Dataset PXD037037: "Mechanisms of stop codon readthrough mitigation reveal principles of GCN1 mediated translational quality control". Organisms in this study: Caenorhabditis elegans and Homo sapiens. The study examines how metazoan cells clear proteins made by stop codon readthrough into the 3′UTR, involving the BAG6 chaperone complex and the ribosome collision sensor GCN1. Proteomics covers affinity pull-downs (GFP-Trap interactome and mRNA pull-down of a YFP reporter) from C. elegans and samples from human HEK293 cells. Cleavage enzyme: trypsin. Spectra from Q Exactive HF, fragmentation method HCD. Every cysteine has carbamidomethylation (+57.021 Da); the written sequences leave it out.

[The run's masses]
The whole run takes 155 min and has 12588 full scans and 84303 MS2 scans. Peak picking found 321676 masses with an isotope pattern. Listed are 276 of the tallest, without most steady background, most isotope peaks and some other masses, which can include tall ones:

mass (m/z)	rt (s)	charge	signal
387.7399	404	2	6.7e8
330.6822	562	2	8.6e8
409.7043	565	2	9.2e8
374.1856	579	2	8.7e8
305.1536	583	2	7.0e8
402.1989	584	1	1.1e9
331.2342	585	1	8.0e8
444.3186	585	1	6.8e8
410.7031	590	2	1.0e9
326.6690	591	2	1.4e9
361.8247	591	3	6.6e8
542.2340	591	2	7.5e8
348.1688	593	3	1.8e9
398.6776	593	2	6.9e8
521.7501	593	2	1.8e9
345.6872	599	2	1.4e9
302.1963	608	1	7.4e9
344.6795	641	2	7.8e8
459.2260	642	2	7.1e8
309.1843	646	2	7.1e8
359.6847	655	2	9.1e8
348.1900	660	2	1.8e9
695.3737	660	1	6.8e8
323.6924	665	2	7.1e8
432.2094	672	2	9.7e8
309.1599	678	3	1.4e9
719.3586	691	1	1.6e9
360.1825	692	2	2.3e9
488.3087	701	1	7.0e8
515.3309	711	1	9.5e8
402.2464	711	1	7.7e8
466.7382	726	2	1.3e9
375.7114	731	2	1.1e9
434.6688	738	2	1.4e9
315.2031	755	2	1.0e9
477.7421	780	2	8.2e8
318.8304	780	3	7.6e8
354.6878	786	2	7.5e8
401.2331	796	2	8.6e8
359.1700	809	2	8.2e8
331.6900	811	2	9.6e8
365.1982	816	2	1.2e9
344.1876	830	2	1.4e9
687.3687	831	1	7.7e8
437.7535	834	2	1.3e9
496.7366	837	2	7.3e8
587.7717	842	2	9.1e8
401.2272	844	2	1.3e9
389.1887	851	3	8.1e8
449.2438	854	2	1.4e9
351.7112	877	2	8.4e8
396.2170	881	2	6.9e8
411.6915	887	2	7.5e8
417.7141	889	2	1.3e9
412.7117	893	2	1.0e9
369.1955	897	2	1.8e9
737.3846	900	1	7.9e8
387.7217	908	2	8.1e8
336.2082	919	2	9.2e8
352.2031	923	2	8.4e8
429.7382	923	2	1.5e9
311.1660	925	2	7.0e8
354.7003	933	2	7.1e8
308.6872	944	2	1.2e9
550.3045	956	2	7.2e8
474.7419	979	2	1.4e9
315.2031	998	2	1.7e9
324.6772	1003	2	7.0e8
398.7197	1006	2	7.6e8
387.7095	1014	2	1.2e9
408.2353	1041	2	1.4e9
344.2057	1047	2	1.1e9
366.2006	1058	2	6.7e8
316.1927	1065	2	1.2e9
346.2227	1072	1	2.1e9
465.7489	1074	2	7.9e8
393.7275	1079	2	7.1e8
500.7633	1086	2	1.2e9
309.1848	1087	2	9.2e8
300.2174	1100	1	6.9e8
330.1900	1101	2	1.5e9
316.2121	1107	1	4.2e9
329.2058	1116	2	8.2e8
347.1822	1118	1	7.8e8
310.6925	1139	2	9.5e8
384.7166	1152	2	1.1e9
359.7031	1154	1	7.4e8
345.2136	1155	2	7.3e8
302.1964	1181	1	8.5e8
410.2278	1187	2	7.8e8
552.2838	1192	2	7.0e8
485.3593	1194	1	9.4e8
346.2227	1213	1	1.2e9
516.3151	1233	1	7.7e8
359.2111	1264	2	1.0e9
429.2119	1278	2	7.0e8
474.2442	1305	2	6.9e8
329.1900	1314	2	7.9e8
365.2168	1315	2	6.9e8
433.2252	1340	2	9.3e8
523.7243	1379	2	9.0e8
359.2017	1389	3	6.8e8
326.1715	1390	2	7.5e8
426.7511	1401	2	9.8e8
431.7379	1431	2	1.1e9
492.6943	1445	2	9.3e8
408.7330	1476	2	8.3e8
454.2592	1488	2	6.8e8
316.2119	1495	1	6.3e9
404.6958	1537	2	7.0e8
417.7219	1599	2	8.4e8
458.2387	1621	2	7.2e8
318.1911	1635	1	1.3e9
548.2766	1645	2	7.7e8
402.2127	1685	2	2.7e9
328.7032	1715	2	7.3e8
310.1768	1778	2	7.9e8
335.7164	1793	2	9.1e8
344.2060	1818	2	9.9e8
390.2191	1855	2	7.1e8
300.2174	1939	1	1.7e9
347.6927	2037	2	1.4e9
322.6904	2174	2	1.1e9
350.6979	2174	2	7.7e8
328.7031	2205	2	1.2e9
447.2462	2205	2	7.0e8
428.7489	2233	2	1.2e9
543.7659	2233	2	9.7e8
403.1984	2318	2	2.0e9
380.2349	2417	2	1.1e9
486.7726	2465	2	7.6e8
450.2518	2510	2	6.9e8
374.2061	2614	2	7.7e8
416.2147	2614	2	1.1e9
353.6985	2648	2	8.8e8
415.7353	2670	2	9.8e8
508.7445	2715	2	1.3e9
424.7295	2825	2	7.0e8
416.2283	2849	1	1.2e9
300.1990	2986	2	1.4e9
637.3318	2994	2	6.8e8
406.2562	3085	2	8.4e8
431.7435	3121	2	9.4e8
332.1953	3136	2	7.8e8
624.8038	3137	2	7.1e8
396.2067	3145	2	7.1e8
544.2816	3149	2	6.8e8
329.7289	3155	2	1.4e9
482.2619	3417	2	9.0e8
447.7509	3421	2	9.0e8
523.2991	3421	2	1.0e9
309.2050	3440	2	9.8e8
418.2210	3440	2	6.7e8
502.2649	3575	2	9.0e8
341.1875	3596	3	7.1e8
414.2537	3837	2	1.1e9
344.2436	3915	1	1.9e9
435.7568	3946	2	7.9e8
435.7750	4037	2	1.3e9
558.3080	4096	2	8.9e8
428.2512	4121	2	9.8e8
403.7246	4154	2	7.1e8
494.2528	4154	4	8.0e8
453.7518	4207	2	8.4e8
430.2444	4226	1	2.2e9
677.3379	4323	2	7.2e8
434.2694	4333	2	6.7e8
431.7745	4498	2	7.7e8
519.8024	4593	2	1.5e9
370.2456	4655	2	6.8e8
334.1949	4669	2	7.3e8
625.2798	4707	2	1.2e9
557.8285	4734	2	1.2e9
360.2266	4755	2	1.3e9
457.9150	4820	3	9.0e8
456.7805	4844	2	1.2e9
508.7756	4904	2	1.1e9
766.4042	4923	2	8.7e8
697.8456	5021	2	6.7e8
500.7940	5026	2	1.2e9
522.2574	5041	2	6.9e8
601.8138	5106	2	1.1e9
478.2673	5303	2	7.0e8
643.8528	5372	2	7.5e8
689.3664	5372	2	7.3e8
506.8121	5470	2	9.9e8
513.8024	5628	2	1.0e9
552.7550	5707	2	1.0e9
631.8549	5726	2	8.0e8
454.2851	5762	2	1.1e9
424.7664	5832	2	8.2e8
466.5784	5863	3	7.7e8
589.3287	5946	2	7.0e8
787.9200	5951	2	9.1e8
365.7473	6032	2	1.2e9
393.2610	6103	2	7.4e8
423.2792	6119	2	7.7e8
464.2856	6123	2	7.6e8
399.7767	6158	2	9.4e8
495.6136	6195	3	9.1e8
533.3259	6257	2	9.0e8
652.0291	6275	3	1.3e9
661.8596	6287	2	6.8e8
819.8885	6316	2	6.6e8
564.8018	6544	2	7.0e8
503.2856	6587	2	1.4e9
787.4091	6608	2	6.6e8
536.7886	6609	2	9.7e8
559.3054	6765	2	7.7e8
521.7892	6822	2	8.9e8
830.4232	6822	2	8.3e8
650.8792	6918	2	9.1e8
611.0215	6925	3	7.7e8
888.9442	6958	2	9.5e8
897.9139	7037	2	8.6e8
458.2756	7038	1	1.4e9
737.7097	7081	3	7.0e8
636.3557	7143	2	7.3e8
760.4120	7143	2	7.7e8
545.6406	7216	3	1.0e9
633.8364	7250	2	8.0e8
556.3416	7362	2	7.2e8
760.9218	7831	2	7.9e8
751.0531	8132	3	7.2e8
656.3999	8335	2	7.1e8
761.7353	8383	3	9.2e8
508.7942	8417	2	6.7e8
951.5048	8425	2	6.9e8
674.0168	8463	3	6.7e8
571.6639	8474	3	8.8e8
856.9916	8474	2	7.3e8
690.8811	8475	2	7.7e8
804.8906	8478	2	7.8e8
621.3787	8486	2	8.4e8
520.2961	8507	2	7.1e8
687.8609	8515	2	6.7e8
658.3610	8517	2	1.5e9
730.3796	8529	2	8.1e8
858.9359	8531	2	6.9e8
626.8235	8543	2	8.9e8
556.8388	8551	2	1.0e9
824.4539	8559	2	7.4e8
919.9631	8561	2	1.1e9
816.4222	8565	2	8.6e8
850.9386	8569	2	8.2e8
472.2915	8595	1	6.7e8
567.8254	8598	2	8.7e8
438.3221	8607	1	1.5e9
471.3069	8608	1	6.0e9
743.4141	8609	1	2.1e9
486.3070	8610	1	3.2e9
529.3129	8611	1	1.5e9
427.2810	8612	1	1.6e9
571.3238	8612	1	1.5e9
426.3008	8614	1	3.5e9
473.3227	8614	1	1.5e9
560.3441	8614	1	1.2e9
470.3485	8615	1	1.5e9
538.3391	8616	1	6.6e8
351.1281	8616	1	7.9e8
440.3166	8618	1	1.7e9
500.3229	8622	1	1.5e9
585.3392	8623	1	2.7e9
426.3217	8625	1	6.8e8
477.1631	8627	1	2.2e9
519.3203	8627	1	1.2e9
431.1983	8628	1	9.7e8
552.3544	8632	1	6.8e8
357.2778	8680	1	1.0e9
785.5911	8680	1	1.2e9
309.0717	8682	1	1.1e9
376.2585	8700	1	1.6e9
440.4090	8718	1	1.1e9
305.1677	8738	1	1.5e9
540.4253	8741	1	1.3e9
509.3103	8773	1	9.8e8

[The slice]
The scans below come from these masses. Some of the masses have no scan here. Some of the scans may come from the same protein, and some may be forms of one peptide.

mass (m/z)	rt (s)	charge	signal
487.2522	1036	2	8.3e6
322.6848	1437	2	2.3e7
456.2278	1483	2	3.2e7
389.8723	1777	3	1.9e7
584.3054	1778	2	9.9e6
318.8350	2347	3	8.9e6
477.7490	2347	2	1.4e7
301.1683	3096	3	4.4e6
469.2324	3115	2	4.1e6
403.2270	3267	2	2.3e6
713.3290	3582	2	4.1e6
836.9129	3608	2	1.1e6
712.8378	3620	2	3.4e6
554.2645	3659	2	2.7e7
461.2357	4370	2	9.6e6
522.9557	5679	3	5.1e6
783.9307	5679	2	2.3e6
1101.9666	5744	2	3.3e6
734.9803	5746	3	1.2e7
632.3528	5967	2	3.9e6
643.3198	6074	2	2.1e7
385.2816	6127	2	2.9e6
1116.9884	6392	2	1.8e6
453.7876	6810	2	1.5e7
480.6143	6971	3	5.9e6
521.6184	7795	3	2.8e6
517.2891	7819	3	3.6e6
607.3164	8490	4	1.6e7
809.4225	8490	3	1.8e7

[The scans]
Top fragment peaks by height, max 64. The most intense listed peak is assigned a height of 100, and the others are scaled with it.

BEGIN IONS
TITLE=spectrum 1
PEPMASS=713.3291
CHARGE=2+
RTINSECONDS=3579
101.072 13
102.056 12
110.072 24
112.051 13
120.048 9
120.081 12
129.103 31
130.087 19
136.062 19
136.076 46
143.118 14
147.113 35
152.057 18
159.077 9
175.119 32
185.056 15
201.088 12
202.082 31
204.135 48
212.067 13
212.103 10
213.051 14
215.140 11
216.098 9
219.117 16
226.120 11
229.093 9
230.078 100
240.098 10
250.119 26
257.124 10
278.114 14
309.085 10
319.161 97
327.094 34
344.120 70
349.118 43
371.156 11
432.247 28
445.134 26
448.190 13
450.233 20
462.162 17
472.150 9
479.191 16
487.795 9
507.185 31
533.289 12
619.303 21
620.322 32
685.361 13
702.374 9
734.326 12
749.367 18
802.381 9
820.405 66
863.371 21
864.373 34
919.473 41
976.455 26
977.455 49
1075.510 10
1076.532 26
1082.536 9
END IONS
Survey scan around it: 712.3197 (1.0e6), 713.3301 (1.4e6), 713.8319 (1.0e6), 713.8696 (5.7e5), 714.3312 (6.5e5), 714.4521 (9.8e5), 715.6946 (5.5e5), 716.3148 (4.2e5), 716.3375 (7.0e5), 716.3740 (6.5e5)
Marked peaks: [(147.113, "y1 +K"), (204.135, "y2 +G"), (319.161, "y3 +N(+0.98)"), (432.247, "y4 +L"), (533.289, "y5 +T"), (620.322, "y6 +S"), (749.367, "y7 +E"), (820.405, "y8 +A"), (919.473, "y9 +V"), (1082.536, "y10 +Y"), (230.078, "b2 +DN"), (344.120, "b3 +N"), (507.185, "b4 +Y"), (129.103, "y1-18"), (130.087, "y1-17"), (212.067, "b2-18"), (213.051, "b2-17"), (327.094, "b3-17"), (202.082, "a2"), (479.191, "a4"), (201.088, "internal AE"), (215.140, "internal TL"), (229.093, "internal NN"), (250.119, "internal NY-28"), (278.114, "internal NY"), (102.056, "imm(E)"), (136.076, "imm(Y)")]
Putative IDs:
  DNNYVAESTLN(+0.98)GK (confident)
From: C-type lectin domain-containing protein (clec-85, Q95XX2)

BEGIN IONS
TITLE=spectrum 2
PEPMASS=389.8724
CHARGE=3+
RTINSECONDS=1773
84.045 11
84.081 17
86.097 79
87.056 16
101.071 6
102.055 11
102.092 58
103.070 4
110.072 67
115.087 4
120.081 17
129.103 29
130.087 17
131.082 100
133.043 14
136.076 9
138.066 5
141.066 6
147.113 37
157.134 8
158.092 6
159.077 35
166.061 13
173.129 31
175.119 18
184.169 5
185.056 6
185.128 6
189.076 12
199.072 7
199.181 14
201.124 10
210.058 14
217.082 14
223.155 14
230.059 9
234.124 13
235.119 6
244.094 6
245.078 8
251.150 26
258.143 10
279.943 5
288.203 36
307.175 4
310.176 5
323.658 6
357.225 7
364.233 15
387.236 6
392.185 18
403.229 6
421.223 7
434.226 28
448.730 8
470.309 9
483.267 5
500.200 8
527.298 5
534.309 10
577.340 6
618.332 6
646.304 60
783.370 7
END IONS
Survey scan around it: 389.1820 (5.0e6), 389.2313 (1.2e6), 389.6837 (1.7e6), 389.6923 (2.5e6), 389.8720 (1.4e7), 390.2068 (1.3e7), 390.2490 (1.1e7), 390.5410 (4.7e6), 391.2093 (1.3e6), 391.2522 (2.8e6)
Marked peaks: [(147.113, "y1 +K"), (434.226, "y4 +TGE"), (646.304, "y6 +PD"), (323.658, "y6^2"), (783.370, "y7 +H"), (392.185, "y7^2"), (448.730, "y8^2 +L"), (159.077, "b2 +SA"), (310.176, "b6^2"), (129.103, "y1-18"), (130.087, "y1-17"), (258.143, "y2-18"), (141.066, "b2-18"), (131.082, "a2"), (157.134, "internal AI-28"), (185.128, "internal AI"), (199.072, "internal DT-18"), (217.082, "internal DT"), (223.155, "internal LH-28"), (235.119, "internal HP"), (251.150, "internal LH"), (364.233, "internal ILH"), (500.200, "internal PDTGE"), (84.045, "imm(E-18)"), (84.081, "imm(K-17)"), (86.097, "imm(L/I)"), (102.055, "imm(E)"), (110.072, "imm(H)")]
Putative IDs:
  SAILHPDTGEK (confident)
From: Sideroflexin-5 (sfxn-5, Q5FC79)

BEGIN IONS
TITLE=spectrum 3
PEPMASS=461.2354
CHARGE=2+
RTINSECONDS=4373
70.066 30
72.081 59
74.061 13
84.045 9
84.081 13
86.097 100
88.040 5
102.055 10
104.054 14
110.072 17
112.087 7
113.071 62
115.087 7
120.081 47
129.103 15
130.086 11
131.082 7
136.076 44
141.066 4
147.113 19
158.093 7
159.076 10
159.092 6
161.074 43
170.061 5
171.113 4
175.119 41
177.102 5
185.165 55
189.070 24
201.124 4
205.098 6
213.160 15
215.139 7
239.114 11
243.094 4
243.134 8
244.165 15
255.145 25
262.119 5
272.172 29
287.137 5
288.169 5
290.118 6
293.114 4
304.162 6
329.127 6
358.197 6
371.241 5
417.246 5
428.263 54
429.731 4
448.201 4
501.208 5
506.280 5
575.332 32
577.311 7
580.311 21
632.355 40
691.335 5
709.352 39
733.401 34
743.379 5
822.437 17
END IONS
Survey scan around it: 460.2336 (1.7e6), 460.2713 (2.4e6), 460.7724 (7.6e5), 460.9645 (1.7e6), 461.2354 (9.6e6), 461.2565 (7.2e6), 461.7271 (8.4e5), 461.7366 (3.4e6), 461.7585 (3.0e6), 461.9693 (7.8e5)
Marked peaks: [(175.119, "y1 +R"), (272.172, "y2 +P"), (371.241, "y3 +V"), (428.263, "y4 +G"), (575.332, "y5 +F"), (288.169, "y5^2"), (632.355, "y6 +G"), (733.401, "y7 +T"), (189.070, "b2 +GM"), (290.118, "b3 +T"), (158.093, "y1-17"), (255.145, "y2-17"), (358.197, "y7-18^2"), (329.127, "b4-18"), (161.074, "a2"), (131.082, "internal TG-28"), (141.066, "internal TG-18"), (159.076, "internal TG"), (177.102, "internal GF-28"), (205.098, "internal GF"), (262.119, "internal GFG"), (70.066, "imm(P)"), (72.081, "imm(V)"), (74.061, "imm(T)"), (104.054, "imm(M)"), (112.087, "imm(R-17)"), (120.081, "imm(F)")]
Putative IDs:
  GMTGFGVPR (confident)
From: Calponin-like protein OV9M (clik-1, Q23050)

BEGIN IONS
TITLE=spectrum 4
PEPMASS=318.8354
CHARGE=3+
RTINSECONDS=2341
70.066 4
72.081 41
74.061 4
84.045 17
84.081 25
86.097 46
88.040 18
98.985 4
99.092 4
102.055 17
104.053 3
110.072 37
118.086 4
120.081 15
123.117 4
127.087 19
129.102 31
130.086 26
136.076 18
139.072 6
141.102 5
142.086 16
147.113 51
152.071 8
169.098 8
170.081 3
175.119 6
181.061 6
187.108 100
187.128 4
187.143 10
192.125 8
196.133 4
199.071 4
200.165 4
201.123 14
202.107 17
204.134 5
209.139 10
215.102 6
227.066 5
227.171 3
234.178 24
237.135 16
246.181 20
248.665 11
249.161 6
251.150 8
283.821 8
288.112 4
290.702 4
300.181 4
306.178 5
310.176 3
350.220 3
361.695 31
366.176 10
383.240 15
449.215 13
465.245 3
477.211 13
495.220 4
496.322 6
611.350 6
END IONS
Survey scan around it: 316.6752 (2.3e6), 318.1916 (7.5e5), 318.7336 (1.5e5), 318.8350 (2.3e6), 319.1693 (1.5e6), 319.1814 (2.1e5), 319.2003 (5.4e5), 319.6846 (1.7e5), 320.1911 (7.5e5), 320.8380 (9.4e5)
Marked peaks: [(147.113, "y1 +K"), (74.061, "y1^2"), (246.181, "y2 +V"), (383.240, "y3 +H"), (192.125, "y3^2"), (496.322, "y4 +L"), (248.665, "y4^2"), (611.350, "y5 +D"), (306.178, "y5^2"), (215.102, "b2 +DV"), (129.102, "y1-18"), (130.086, "y1-17"), (361.695, "y6-18^2"), (88.040, "a1"), (187.108, "a2"), (209.139, "internal HV-28"), (237.135, "internal HV"), (251.150, "internal LH"), (350.220, "internal LHV"), (366.176, "internal DLH"), (465.245, "internal DLHV"), (495.220, "internal EDLH"), (72.081, "imm(V)"), (84.045, "imm(E-18)"), (84.081, "imm(K-17)"), (86.097, "imm(L/I)"), (102.055, "imm(E)"), (110.072, "imm(H)")]
Putative IDs:
  DVEDLHVK (confident)
From: alpha-glucosidase (atgp-1, Q9XVU3)

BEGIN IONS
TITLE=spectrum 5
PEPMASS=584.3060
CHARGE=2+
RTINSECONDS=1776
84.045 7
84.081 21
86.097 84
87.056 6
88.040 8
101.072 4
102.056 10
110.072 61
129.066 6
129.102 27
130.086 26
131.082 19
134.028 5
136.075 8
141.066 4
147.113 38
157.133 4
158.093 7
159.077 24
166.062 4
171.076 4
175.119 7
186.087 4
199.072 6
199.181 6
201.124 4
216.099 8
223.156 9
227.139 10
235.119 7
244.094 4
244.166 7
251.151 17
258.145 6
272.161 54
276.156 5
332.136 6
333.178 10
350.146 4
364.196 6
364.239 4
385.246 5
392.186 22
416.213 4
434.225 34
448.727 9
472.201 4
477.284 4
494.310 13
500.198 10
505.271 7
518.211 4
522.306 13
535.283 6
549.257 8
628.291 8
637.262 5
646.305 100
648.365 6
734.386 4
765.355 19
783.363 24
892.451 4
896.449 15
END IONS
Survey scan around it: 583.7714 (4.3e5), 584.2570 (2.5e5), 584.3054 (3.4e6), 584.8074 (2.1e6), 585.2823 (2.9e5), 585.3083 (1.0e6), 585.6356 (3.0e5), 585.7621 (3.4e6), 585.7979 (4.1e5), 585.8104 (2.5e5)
The same neutral mass as scan 2, in a different charge state and at about the same time. Recurring here: that scan's b2, y1, y4, y6, y7, y7^2 and y8^2.
Marked peaks: [(147.113, "y1 +K"), (276.156, "y2 +E"), (333.178, "y3 +G"), (434.225, "y4 +T"), (549.257, "y5 +D"), (646.305, "y6 +P"), (783.363, "y7 +H"), (392.186, "y7^2"), (896.449, "y8 +L"), (448.727, "y8^2"), (505.271, "y9^2 +I"), (159.077, "b2 +SA"), (272.161, "b3 +I"), (385.246, "b4 +L"), (522.306, "b5 +H"), (734.386, "b7 +PD"), (892.451, "b9 +TG"), (129.102, "y1-18"), (130.086, "y1-17"), (258.145, "y2-18"), (416.213, "y4-18"), (628.291, "y6-18"), (765.355, "y7-18"), (141.066, "b2-18"), (131.082, "a2"), (244.166, "a3"), (494.310, "a5"), (223.156, "internal LH-28"), (235.119, "internal HP"), (251.151, "internal LH"), (350.146, "internal HPD"), (500.198, "internal PDTGE"), (84.045, "imm(E-18)"), (84.081, "imm(K-17)"), (86.097, "imm(L/I)"), (88.040, "imm(D)"), (102.056, "imm(E)"), (110.072, "imm(H)")]
Putative IDs:
  SAILHPDTGEK (confident)
From: Sideroflexin-5 (sfxn-5, Q5FC79)

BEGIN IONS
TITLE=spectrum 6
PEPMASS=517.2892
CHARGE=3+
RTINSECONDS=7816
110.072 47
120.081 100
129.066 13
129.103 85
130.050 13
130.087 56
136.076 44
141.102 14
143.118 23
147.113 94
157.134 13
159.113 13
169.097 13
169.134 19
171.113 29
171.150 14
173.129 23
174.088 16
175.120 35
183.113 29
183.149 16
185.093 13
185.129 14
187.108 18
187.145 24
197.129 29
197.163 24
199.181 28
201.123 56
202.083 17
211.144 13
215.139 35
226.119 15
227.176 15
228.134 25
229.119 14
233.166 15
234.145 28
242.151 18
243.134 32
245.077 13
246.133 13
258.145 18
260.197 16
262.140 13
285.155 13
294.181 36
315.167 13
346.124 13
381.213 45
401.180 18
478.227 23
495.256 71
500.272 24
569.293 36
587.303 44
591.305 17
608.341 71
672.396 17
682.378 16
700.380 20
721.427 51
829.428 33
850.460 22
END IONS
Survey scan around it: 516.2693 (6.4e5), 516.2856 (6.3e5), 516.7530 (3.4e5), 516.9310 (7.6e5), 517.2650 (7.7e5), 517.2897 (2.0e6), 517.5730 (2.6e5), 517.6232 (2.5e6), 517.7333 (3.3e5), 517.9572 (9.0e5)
Marked peaks: [(147.113, "y1 +K"), (294.181, "y2 +F"), (381.213, "y3 +S"), (495.256, "y4 +N"), (608.341, "y5 +L"), (721.427, "y6 +L"), (850.460, "y7 +E"), (500.272, "b4"), (587.303, "b5 +S"), (829.428, "b7 +LE"), (129.103, "y1-18"), (130.087, "y1-17"), (478.227, "y4-17"), (569.293, "b5-18"), (682.378, "b6-18"), (173.129, "internal SL-28"), (174.088, "internal NS-28"), (183.113, "internal SL-18"), (199.181, "internal LL-28"), (201.123, "internal SL"), (202.083, "internal NS"), (215.139, "internal LE-28"), (227.176, "internal LL"), (228.134, "internal LN"), (243.134, "internal LE"), (315.167, "internal LNS"), (346.124, "internal EES"), (120.081, "imm(F)")]
Putative IDs:
  KLEESLELLNSFK (confident)
From: Sideroflexin-5 (sfxn-5, Q5FC79)

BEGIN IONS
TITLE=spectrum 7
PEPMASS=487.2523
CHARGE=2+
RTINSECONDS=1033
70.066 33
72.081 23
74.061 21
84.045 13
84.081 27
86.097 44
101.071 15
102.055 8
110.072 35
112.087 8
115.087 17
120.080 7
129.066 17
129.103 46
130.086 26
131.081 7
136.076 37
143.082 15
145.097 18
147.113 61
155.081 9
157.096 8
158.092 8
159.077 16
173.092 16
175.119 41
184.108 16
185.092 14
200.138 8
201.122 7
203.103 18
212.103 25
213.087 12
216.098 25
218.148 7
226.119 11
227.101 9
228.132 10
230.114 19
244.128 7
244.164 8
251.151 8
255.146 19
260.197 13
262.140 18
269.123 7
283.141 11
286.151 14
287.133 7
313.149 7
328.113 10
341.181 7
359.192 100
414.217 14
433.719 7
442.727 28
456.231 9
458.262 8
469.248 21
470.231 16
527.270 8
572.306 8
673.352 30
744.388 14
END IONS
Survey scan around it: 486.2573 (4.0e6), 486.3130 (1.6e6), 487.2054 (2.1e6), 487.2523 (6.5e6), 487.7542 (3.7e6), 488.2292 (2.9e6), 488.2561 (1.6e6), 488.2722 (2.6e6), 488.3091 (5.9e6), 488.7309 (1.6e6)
Marked peaks: [(147.113, "y1 +K"), (262.140, "y2 +D"), (359.192, "y3 +P"), (458.262, "y4 +V"), (572.306, "y5 +N"), (673.352, "y6 +T"), (744.388, "y7 +A"), (129.066, "b2 +AG"), (230.114, "b3 +T"), (129.103, "y1-18"), (130.086, "y1-17"), (244.128, "y2-18"), (341.181, "y3-18"), (414.217, "y8-18^2"), (442.727, "y9-18^2"), (212.103, "b3-18"), (283.141, "b4-18"), (101.071, "a2"), (131.081, "internal GT-28"), (145.097, "internal TA-28"), (155.081, "internal TA-18"), (159.077, "internal GT"), (173.092, "internal TA"), (185.092, "internal PD-28"), (213.087, "internal PD"), (216.098, "internal TN"), (269.123, "internal ATN-18"), (287.133, "internal ATN"), (70.066, "imm(P)"), (72.081, "imm(V)"), (74.061, "imm(T)"), (84.081, "imm(K-17)")]
Putative IDs:
  AGTATNVPDK (confident)
From: Sideroflexin-5 (sfxn-5, Q5FC79)

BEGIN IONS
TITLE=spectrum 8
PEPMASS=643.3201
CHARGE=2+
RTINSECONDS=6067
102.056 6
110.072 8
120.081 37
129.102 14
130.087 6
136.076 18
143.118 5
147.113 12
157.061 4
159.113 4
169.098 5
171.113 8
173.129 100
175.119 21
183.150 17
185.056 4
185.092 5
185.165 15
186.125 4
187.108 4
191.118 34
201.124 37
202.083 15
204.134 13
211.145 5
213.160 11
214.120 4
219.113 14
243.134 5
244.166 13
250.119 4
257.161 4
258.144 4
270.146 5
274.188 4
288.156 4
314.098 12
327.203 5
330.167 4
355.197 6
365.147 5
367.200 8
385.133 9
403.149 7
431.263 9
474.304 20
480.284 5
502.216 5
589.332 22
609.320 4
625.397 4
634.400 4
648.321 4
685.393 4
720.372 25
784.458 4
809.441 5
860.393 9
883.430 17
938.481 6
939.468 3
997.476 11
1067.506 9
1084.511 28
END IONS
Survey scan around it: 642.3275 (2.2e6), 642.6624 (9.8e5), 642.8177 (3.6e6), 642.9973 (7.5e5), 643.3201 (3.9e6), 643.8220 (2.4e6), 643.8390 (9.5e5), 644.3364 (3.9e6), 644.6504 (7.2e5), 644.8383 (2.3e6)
Marked peaks: [(147.113, "y1 +K"), (204.134, "y2 +G"), (367.200, "y3 +Y"), (480.284, "y4 +L"), (609.320, "y5 +E"), (809.441, "y7 +SL"), (938.481, "y8 +E"), (219.113, "b2 +AF"), (129.102, "y1-18"), (130.087, "y1-17"), (186.125, "y2-18"), (187.108, "y2-17"), (191.118, "a2"), (330.167, "internal ESL"), (102.056, "imm(E)"), (120.081, "imm(F)"), (136.076, "imm(Y)")]
Putative IDs:
  AFEESLELYGK (confident)
From: ELM2 domain-containing protein (CELE_T07F8.4, P91437)

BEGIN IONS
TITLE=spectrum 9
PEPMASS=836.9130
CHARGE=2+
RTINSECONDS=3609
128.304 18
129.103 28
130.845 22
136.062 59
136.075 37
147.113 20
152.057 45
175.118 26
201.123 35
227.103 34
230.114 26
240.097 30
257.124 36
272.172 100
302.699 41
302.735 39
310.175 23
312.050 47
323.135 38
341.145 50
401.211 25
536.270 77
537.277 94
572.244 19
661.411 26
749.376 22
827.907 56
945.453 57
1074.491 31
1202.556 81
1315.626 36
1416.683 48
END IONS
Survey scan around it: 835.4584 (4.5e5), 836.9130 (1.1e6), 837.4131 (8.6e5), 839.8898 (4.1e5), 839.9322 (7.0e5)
Marked peaks: [(175.118, "y1 +R"), (272.172, "y2 +P"), (401.211, "y3 +E"), (945.453, "y8"), (1074.491, "y9 +E"), (1202.556, "y10 +Q"), (1315.626, "y11 +I"), (1416.683, "y12 +T"), (257.124, "b2 +QQ"), (240.097, "b2-17"), (341.145, "b3-17"), (827.907, "p-18^2")]
Putative IDs:
  QQTIQESSEQLEPR (confident)
From: Regulator of spindle assembly protein 2 (rsa-2, G5EFV3)

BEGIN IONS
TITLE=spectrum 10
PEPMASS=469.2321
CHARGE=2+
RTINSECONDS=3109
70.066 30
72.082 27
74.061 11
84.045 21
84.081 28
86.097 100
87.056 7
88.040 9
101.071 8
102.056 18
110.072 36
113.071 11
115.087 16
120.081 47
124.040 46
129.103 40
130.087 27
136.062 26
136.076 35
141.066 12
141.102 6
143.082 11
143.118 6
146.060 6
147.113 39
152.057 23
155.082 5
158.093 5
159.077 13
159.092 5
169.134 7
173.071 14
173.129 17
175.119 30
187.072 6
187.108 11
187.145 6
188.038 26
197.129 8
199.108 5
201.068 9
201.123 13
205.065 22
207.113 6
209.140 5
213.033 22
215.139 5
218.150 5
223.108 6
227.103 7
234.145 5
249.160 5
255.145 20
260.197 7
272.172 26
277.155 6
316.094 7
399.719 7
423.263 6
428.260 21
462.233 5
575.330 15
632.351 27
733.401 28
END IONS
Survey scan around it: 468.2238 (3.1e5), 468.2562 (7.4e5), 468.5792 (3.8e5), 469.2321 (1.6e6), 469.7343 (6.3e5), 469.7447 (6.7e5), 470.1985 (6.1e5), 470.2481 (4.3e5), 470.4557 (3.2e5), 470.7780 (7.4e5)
Against scan 3, this peptide measures about 15.99 Da heavier. Shared peaks include scan 3's y1, y2, y4, y5, y6 and y7. Shifted by that mass: that scan's b2 to 205.065.
Marked peaks: [(175.119, "y1 +R"), (272.172, "y2 +P"), (428.260, "y4 +GV"), (575.330, "y5 +F"), (632.351, "y6 +G"), (733.401, "y7 +T"), (205.065, "b2 +GM(+15.99)"), (158.093, "y1-17"), (255.145, "y2-17"), (141.066, "b2-64"), (70.066, "imm(P)"), (72.082, "imm(V)"), (74.061, "imm(T)"), (120.081, "imm(F)")]
Putative IDs:
  GM(+15.99)TGFGVPR (confident)
From: Calponin-like protein OV9M (clik-1, Q23050)

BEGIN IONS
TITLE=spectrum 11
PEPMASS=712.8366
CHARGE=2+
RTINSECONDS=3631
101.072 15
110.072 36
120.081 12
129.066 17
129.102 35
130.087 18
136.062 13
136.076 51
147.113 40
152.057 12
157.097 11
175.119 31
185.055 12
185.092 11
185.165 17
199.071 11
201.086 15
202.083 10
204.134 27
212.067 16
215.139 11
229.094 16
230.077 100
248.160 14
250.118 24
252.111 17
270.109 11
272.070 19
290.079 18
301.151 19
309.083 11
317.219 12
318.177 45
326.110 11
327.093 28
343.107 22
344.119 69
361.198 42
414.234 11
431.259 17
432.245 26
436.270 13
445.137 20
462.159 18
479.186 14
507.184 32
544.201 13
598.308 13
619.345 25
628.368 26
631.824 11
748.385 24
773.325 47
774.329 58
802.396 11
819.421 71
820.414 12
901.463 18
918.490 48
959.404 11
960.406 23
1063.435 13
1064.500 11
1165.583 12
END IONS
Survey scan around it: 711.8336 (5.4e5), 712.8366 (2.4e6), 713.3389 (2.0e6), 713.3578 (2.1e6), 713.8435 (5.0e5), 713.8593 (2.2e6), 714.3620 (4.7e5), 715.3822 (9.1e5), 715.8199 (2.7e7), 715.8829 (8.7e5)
Compared with scan 1, the neutral mass is about 0.99 Da lighter. Recurring here: that scan's b2, b3, b4, y1 and y2. Shifted by that mass: scan 1's y3 to 318.177, y4 to 431.259, y6 to 619.345, y7 to 748.385, y8 to 819.421.
Marked peaks: [(147.113, "y1 +K"), (204.134, "y2 +G"), (318.177, "y3 +N"), (431.259, "y4 +L"), (619.345, "y6 +ST"), (748.385, "y7 +E"), (819.421, "y8 +A"), (918.490, "y9 +V"), (230.077, "b2 +DN"), (344.119, "b3 +N"), (507.184, "b4 +Y"), (129.102, "y1-18"), (130.087, "y1-17"), (301.151, "y3-17"), (414.234, "y4-17"), (802.396, "y8-17"), (901.463, "y9-17"), (212.067, "b2-18"), (326.110, "b3-18"), (327.093, "b3-17"), (202.083, "a2"), (479.186, "a4"), (201.086, "internal AE"), (215.139, "internal TL"), (229.094, "internal NN"), (136.076, "imm(Y)")]
Putative IDs:
  DNNYVAESTLNGK (confident)
From: C-type lectin domain-containing protein (clec-85, Q95XX2)

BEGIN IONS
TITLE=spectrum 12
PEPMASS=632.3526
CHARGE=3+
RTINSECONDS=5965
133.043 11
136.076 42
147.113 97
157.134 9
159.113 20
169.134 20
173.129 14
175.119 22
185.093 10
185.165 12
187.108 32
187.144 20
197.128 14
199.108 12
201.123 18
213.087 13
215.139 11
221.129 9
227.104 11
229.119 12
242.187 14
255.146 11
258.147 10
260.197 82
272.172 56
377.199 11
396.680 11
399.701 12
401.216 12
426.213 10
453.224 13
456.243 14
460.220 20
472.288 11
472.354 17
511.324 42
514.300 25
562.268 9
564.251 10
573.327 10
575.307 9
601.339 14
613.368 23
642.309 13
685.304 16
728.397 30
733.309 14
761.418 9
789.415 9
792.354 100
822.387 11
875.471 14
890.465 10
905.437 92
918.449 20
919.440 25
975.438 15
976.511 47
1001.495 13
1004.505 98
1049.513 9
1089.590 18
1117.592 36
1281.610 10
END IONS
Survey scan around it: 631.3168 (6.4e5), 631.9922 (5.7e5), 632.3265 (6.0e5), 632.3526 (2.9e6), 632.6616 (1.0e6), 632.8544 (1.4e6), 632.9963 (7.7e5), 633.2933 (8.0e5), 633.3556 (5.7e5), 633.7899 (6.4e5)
Marked peaks: no assignments
Putative IDs: unknown

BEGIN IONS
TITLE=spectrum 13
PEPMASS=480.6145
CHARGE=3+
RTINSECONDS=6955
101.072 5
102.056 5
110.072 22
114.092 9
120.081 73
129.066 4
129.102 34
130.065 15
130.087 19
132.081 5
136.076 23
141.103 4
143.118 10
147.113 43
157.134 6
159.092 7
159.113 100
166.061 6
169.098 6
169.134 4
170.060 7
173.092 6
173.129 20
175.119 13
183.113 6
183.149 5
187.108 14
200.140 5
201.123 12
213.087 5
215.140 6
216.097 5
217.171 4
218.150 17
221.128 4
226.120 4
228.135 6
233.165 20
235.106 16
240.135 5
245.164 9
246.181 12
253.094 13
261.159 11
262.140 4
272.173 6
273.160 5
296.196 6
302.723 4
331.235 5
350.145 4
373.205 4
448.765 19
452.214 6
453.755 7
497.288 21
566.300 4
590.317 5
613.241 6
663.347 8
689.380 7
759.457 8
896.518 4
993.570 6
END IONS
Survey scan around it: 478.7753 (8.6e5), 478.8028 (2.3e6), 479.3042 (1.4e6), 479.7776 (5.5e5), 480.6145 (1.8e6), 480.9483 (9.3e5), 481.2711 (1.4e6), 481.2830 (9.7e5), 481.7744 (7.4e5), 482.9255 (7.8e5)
Marked peaks: [(147.113, "y1 +K"), (218.150, "y2 +A"), (331.235, "y3 +I"), (759.457, "y7"), (896.518, "y8 +H"), (448.765, "y8^2"), (993.570, "y9 +P"), (497.288, "y9^2"), (187.108, "b2 +SV"), (129.102, "y1-18"), (130.087, "y1-17"), (200.140, "y2-18"), (201.123, "y2-17"), (169.098, "b2-18"), (159.113, "a2"), (233.165, "internal FL-28"), (253.094, "internal HD"), (261.159, "internal FL"), (350.145, "internal PHD"), (663.347, "internal PHDSIL"), (110.072, "imm(H)"), (120.081, "imm(F)")]
Putative IDs:
  SVFLPHDSILIAK (confident)
From: CABIT domain-containing protein (C35E7.6, O61770)

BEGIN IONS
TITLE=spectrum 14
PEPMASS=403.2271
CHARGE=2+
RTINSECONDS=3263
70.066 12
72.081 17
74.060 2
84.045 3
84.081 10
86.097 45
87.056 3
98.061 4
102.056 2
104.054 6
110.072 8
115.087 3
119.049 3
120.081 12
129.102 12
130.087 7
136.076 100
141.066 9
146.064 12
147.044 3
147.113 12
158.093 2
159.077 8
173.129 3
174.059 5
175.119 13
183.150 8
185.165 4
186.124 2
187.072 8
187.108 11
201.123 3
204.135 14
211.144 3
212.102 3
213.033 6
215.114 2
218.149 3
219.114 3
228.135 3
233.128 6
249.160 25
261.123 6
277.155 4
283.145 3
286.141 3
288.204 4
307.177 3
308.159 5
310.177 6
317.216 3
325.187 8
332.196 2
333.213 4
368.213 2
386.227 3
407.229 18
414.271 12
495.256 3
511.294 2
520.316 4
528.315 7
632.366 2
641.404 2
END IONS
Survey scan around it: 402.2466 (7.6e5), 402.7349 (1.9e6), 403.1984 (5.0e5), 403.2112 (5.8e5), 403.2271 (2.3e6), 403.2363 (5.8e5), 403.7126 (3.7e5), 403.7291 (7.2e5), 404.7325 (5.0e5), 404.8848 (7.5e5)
Marked peaks: [(147.113, "y1 +K"), (310.177, "y2 +Y"), (407.229, "y3 +P"), (520.316, "y4 +L"), (187.072, "b2 +AD"), (286.141, "b3 +V"), (129.102, "y1-18"), (130.087, "y1-17"), (159.077, "a2"), (183.150, "internal LP-28"), (211.144, "internal LP"), (233.128, "internal PY-28"), (261.123, "internal PY"), (70.066, "imm(P)"), (72.081, "imm(V)"), (84.081, "imm(K-17)"), (86.097, "imm(L/I)"), (136.076, "imm(Y)")]
Putative IDs:
  ADVLPYK (possible)
From: Iron-binding zinc finger CDGSH type domain-containing protein (cisd-3.2, Q9BKQ9), if the peptide is right

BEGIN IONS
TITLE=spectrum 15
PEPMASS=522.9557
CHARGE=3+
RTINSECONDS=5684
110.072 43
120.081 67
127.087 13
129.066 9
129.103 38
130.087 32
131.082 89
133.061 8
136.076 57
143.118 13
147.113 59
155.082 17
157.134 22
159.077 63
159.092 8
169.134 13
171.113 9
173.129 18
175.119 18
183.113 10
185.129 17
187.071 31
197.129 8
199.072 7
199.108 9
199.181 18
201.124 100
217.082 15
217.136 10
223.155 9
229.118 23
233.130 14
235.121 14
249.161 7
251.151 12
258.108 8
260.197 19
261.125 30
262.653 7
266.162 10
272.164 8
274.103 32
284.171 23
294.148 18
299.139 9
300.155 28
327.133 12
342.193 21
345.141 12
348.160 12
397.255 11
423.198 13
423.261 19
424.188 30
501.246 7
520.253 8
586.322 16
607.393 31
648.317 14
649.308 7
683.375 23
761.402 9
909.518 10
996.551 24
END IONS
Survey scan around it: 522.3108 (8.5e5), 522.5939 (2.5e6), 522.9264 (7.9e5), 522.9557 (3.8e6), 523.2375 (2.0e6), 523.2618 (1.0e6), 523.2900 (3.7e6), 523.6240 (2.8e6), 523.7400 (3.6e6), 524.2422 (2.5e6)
Marked peaks: [(147.113, "y1 +K"), (284.171, "y2 +H"), (397.255, "y3 +L"), (607.393, "y5 +PI"), (909.518, "y8 +SNT"), (996.551, "y9 +S"), (159.077, "b2 +SA"), (274.103, "b3 +D"), (345.141, "b4 +A"), (129.103, "y1-18"), (130.087, "y1-17"), (266.162, "y2-18"), (327.133, "b4-18"), (131.082, "a2"), (258.108, "internal ADA"), (300.155, "internal DAL"), (110.072, "imm(H)")]
Putative IDs:
  SADALLSSNTPILHK (confident)
From: Exportin-2 (xpo-2, Q965V4)

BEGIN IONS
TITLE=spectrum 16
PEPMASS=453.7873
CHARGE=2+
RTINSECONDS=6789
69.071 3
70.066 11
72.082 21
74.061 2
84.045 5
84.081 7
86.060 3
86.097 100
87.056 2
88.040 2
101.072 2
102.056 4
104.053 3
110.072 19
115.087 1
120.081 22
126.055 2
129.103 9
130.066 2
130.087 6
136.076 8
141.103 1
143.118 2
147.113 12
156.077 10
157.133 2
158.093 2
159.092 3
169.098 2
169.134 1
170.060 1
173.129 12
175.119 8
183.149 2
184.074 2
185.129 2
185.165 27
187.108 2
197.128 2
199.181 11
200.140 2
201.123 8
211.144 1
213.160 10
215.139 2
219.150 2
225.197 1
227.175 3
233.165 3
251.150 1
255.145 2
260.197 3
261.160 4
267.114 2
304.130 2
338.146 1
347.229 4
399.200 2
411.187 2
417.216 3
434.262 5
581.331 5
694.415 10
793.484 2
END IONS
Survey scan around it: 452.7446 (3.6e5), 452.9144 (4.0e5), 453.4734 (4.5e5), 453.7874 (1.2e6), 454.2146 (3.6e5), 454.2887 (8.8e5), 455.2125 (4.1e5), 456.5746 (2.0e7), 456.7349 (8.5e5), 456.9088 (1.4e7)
Marked peaks: [(147.113, "y1 +K"), (260.197, "y2 +L"), (347.229, "y3 +S"), (434.262, "y4 +S"), (581.331, "y5 +F"), (694.415, "y6 +L"), (793.484, "y7 +V"), (213.160, "b2 +IV"), (129.103, "y1-18"), (130.087, "y1-17"), (185.165, "a2"), (173.129, "internal SL-28"), (201.123, "internal SL"), (233.165, "internal LF-28"), (261.160, "internal LF"), (72.082, "imm(V)"), (84.081, "imm(K-17)"), (86.097, "imm(L/I)"), (120.081, "imm(F)")]
Putative IDs:
  IVLFSSLK (confident)
From: alpha-glucosidase (atgp-1, Q9XVU3)

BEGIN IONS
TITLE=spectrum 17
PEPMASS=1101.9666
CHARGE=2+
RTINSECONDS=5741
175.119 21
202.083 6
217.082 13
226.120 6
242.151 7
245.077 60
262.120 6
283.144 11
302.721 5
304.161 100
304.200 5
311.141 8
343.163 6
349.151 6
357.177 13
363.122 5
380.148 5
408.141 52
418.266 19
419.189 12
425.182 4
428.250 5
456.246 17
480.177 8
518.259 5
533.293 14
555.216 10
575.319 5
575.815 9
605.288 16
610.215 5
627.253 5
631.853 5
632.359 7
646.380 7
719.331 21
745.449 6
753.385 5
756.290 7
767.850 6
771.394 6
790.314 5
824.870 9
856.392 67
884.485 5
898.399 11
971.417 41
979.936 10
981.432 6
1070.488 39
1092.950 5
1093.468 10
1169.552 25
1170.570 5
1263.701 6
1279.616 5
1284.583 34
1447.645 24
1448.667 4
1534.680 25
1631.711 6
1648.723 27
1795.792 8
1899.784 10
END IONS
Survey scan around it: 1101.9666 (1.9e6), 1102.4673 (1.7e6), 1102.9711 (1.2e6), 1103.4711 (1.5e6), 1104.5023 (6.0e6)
Marked peaks: [(175.119, "y1 +R"), (304.161, "y2 +E"), (419.189, "y3 +D"), (518.259, "y4 +V"), (605.288, "y5 +S"), (719.331, "y6 +N"), (856.392, "y7 +H"), (971.417, "y8 +D"), (1070.488, "y9 +V"), (1169.552, "y10 +V"), (1284.583, "y11 +D"), (1447.645, "y12 +Y"), (1534.680, "y13 +S"), (767.850, "y13^2"), (1648.723, "y14 +N"), (824.870, "y14^2"), (1795.792, "y15 +F"), (898.399, "y15^2"), (979.936, "y16^2 +Y"), (245.077, "b2 +DE"), (408.141, "b3 +Y"), (555.216, "b4 +F"), (756.290, "b6 +NS"), (1899.784, "b16"), (1631.711, "y14-17"), (217.082, "a2"), (380.148, "a3"), (1092.950, "p-18^2"), (202.083, "internal NS"), (262.120, "internal FN"), (283.144, "internal YF-28"), (311.141, "internal YF"), (349.151, "internal FNS"), (425.182, "internal YFN")]
Putative IDs:
  DEYFNSYDVVDHNSVDER (confident)
From: alpha-glucosidase (atgp-1, Q9XVU3)

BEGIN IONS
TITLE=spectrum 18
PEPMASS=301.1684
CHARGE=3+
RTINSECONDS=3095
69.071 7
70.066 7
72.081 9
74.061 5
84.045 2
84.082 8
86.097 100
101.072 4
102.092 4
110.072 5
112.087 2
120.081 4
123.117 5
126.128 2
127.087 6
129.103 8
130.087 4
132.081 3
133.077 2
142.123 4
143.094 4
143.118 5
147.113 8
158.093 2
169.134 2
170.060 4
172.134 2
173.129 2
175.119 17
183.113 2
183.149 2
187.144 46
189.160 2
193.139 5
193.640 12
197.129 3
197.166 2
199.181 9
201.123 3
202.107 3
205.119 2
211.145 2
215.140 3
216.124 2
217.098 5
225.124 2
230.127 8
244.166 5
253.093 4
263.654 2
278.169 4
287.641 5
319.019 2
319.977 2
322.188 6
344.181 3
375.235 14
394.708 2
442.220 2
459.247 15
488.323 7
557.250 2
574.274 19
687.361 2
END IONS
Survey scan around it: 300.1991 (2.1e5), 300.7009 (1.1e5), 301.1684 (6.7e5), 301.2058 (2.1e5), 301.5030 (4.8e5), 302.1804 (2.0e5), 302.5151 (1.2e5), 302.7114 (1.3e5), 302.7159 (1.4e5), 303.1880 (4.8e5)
Marked peaks: [(175.119, "y1 +R"), (322.188, "y2 +F"), (459.247, "y3 +H"), (230.127, "y3^2"), (574.274, "y4 +D"), (287.641, "y4^2"), (687.361, "y5 +I"), (344.181, "y5^2"), (394.708, "y6^2 +T"), (215.140, "b2 +IT"), (158.093, "y1-17"), (442.220, "y3-17"), (557.250, "y4-17"), (197.129, "b2-18"), (187.144, "a2"), (253.093, "internal DH"), (74.061, "imm(T)"), (86.097, "imm(L/I)"), (110.072, "imm(H)"), (112.087, "imm(R-17)"), (120.081, "imm(F)")]
Putative IDs:
  ITIDHFR (confident)
From: Regulator of spindle assembly protein 2 (rsa-2, G5EFV3)

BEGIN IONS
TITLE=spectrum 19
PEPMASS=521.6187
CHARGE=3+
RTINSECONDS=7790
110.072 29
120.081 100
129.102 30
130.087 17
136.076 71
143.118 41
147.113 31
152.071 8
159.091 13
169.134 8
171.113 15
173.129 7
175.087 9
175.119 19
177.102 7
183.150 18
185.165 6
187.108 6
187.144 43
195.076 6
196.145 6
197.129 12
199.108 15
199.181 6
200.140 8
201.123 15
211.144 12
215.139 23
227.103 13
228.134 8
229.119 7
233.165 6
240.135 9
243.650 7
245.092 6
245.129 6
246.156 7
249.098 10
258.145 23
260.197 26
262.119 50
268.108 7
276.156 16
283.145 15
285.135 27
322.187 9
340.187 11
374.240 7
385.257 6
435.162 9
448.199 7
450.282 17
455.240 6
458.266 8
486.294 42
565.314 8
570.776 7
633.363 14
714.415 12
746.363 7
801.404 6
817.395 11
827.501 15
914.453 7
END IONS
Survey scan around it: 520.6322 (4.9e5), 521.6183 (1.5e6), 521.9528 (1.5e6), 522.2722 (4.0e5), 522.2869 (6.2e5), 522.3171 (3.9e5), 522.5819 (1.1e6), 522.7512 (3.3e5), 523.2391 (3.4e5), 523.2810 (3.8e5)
Marked peaks: [(147.113, "y1 +K"), (276.156, "y2 +E"), (486.294, "y4 +PI"), (243.650, "y4^2"), (633.363, "y5 +F"), (171.113, "b2 +AV"), (455.240, "b4 +FH"), (746.363, "b6 +YQ"), (817.395, "b7 +A"), (129.102, "y1-18"), (130.087, "y1-17"), (258.145, "y2-18"), (143.118, "a2"), (183.150, "internal PI-28"), (211.144, "internal PI"), (245.129, "internal FP"), (285.135, "internal FH"), (340.187, "internal PIE"), (448.199, "internal FHY"), (110.072, "imm(H)"), (120.081, "imm(F)"), (136.076, "imm(Y)")]
Putative IDs:
  AVFHYQALFPIEK (confident)
From: AIP/AIPL N-terminal FKBP-type PPIase domain-containing protein (aipr-1, Q18888)

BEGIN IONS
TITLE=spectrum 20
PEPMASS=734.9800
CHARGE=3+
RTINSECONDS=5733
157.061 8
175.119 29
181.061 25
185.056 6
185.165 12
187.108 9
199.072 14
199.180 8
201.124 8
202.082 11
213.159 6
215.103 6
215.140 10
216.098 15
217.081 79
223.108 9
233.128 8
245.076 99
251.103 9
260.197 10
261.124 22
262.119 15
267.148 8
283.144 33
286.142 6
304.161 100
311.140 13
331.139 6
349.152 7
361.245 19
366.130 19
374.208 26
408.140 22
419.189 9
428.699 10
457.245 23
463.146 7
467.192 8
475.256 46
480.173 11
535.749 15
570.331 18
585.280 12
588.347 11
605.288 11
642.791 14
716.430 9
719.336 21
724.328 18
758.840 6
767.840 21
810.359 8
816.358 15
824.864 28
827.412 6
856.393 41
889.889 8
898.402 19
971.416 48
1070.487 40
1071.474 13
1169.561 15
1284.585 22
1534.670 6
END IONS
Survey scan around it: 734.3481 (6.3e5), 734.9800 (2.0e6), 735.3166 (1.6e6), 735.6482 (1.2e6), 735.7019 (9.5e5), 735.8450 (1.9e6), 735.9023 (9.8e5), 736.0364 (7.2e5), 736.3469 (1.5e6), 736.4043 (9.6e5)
Same neutral mass as scan 17, in a different charge state and at about the same time. The peaks in common include that scan's y8, y9, y10, y11, y13, y13^2, y14^2 and y15^2.
Marked peaks: [(175.119, "y1 +R"), (304.161, "y2 +E"), (419.189, "y3 +D"), (605.288, "y5 +SV"), (719.336, "y6 +N"), (856.393, "y7 +H"), (428.699, "y7^2"), (971.416, "y8 +D"), (1070.487, "y9 +V"), (535.749, "y9^2"), (1169.561, "y10 +V"), (585.280, "y10^2"), (1284.585, "y11 +D"), (642.791, "y11^2"), (724.328, "y12^2 +Y"), (1534.670, "y13 +S"), (767.840, "y13^2"), (824.864, "y14^2 +N"), (898.402, "y15^2 +F"), (245.076, "b2 +DE"), (408.140, "b3 +Y"), (758.840, "y13-18^2"), (816.358, "y14-17^2"), (889.889, "y15-17^2"), (217.081, "a2"), (187.108, "internal SV"), (202.082, "internal NS"), (215.103, "internal DV"), (223.108, "internal SY-28"), (251.103, "internal SY"), (262.119, "internal FN"), (283.144, "internal YF-28"), (311.140, "internal YF"), (331.139, "internal FNS-18"), (349.152, "internal FNS"), (366.130, "internal SYD"), (480.173, "internal NSYD")]
Putative IDs:
  DEYFNSYDVVDHNSVDER (confident)
From: alpha-glucosidase (atgp-1, Q9XVU3)

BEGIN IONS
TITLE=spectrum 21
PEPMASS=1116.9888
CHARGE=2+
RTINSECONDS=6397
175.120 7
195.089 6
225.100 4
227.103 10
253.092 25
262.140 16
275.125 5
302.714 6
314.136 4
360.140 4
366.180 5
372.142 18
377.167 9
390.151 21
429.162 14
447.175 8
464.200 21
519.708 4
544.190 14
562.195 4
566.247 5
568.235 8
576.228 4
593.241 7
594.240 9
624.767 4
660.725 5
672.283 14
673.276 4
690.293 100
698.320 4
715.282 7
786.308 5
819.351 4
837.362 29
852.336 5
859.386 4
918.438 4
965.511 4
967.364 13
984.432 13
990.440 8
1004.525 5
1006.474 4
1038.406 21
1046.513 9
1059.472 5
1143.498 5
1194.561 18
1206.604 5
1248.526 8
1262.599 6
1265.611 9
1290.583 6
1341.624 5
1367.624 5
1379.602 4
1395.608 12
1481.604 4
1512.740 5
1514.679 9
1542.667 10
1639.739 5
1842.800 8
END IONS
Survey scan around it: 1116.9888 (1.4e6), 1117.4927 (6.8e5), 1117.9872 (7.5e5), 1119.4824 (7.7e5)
Marked peaks: [(262.140, "y2 +DK"), (377.167, "y3 +D"), (464.200, "y4 +S"), (593.241, "y5 +E"), (690.293, "y6 +P"), (837.362, "y7 +F"), (984.432, "y8 +F"), (1194.561, "y10 +PI"), (1265.611, "y11 +A"), (1842.800, "y17"), (990.440, "y18^2 +H"), (253.092, "b2 +DH"), (390.151, "b3 +H"), (447.175, "b4 +G"), (594.240, "b5 +F"), (852.336, "b8 +SGN"), (967.364, "b9 +D"), (1038.406, "b10 +A"), (519.708, "b10^2"), (568.235, "b11^2 +P"), (1248.526, "b12 +I"), (624.767, "b12^2"), (1395.608, "b13 +F"), (698.320, "b13^2"), (1542.667, "b14 +F"), (1639.739, "b15 +P"), (360.140, "y3-17"), (672.283, "y6-18"), (673.276, "y6-17"), (819.351, "y7-18"), (372.142, "b3-18"), (429.162, "b4-18"), (576.228, "b5-18"), (225.100, "a2"), (566.247, "a5"), (1514.679, "a14"), (195.089, "internal HG"), (227.103, "internal PE"), (275.125, "internal HH"), (314.136, "internal PES"), (544.190, "internal PESDD")]
Putative IDs:
  DHHGFSGNDAPIFFPESDDK at M+1 (confident)
From: alpha-glucosidase (atgp-1, Q9XVU3)

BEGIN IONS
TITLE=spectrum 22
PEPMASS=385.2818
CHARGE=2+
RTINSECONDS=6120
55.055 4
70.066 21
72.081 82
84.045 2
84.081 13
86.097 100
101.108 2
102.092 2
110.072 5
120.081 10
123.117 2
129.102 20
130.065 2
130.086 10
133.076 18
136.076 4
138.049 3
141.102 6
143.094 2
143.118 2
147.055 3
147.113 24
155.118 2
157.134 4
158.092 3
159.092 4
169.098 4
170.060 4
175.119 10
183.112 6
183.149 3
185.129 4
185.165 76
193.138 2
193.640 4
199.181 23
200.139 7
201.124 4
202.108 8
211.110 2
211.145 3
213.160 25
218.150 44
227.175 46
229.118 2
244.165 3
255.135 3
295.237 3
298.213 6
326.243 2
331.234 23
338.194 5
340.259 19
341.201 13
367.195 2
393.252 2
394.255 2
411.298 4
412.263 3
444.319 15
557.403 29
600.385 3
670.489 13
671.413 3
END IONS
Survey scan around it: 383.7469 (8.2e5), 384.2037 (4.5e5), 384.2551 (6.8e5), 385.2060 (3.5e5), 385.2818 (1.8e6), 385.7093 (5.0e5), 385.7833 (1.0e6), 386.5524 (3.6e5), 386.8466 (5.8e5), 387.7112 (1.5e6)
Marked peaks: [(147.113, "y1 +K"), (218.150, "y2 +A"), (331.234, "y3 +I"), (444.319, "y4 +L"), (557.403, "y5 +L"), (670.489, "y6 +L"), (213.160, "b2 +VL"), (326.243, "b3 +L"), (129.102, "y1-18"), (130.086, "y1-17"), (200.139, "y2-18"), (201.124, "y2-17"), (185.165, "a2"), (157.134, "internal IA-28"), (185.129, "internal IA"), (199.181, "internal LL-28"), (227.175, "internal LL"), (298.213, "internal LIA"), (340.259, "internal LLL"), (411.298, "internal LLIA"), (72.081, "imm(V)"), (84.081, "imm(K-17)"), (86.097, "imm(L/I)"), (101.108, "imm(K)")]
Putative IDs:
  VLLLIAK (probable)
From: Exportin-2 (xpo-2, Q965V4)

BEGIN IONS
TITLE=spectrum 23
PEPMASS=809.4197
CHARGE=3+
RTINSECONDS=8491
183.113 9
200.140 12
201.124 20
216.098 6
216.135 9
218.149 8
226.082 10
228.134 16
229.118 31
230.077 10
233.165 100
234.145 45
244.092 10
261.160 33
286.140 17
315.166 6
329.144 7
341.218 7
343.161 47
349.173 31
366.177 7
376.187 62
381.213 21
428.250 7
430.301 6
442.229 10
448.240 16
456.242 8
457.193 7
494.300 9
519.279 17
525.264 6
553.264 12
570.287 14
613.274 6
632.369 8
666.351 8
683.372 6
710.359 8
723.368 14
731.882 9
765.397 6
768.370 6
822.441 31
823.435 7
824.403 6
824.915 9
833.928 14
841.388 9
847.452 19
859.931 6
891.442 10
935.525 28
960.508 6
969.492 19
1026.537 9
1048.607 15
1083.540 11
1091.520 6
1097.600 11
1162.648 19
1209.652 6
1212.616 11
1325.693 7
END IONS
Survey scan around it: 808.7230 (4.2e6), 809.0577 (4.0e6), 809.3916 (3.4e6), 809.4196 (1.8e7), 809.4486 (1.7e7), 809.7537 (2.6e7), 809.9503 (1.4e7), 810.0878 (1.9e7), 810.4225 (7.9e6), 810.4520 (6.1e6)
Marked peaks: [(234.145, "y2 +SK"), (349.173, "y3 +D"), (448.240, "y4 +V"), (519.279, "y5 +A"), (632.369, "y6 +L"), (847.452, "y8 +SQ"), (1097.600, "y10 +HI"), (1212.616, "y11 +D"), (1325.693, "y12 +I"), (731.882, "y13^2 +H"), (891.442, "y16^2 +DGF"), (969.492, "y18^2 +GV"), (1083.540, "y20^2 +DL"), (261.160, "b2 +FL"), (376.187, "b3 +D"), (833.928, "b15^2"), (216.135, "y2-18"), (723.368, "y13-17^2"), (824.915, "b15-18^2"), (233.165, "a2"), (183.113, "internal IS-18"), (201.124, "internal IS"), (216.098, "internal SQ"), (229.118, "internal LD"), (286.140, "internal DLG"), (329.144, "internal GVDG"), (366.177, "internal HID")]
Putative IDs:
  FLDLGVDGFHIDHISQLAVDSK (confident)
From: alpha-glucosidase (atgp-1, Q9XVU3)

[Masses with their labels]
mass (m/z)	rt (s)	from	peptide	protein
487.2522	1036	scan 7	AGTATNVPDK	sfxn-5
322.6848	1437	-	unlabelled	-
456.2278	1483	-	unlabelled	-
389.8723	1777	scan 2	SAILHPDTGEK	sfxn-5
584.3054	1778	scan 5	SAILHPDTGEK	sfxn-5
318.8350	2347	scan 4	DVEDLHVK	atgp-1
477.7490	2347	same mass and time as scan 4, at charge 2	DVEDLHVK	atgp-1
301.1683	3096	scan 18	ITIDHFR	rsa-2
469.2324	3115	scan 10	GM(+15.99)TGFGVPR	clik-1
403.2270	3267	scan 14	ADVLPYK (uncertain)	cisd-3.2, if the peptide is right
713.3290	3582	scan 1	DNNYVAESTLN(+0.98)GK	clec-85
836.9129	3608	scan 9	QQTIQESSEQLEPR	rsa-2
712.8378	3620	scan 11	DNNYVAESTLNGK	clec-85
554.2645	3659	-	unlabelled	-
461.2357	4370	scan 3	GMTGFGVPR	clik-1
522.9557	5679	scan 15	SADALLSSNTPILHK	xpo-2
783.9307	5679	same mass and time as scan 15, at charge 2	SADALLSSNTPILHK	xpo-2
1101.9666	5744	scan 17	DEYFNSYDVVDHNSVDER	atgp-1
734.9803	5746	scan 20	DEYFNSYDVVDHNSVDER	atgp-1
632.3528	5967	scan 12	unlabelled	-
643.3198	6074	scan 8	AFEESLELYGK	ELM2 domain-containing protein (P91437)
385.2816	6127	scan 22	VLLLIAK	xpo-2
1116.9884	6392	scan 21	DHHGFSGNDAPIFFPESDDK at M+1	atgp-1
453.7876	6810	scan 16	IVLFSSLK	atgp-1
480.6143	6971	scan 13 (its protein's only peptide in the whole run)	SVFLPHDSILIAK	C35E7.6 (rests on one peptide)
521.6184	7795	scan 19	AVFHYQALFPIEK	aipr-1
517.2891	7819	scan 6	KLEESLELLNSFK	sfxn-5
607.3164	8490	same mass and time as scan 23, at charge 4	FLDLGVDGFHIDHISQLAVDSK	atgp-1
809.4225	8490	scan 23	FLDLGVDGFHIDHISQLAVDSK	atgp-1

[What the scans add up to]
- Scans 2, 5, 6 and 7: 3 peptides of Sideroflexin-5 (sfxn-5, Q5FC79). These scans cover residues 50-72 and 82-92 of its 331 residues.
- Scans 4, 16, 17, 20, 21 and 23: 5 peptides of alpha-glucosidase (atgp-1, Q9XVU3). These scans cover residues 152-169, 269-290, 324-339 and 457-476 of its 613 residues.
- Scans 9 and 18: 2 peptides of Regulator of spindle assembly protein 2 (rsa-2, G5EFV3). These scans cover residues 179-192 and 375-381 of its 947 residues.
- Scans 15 and 22: 2 peptides of Exportin-2 (xpo-2, Q965V4). These scans cover residues 206-212 and 493-507 of its 938 residues.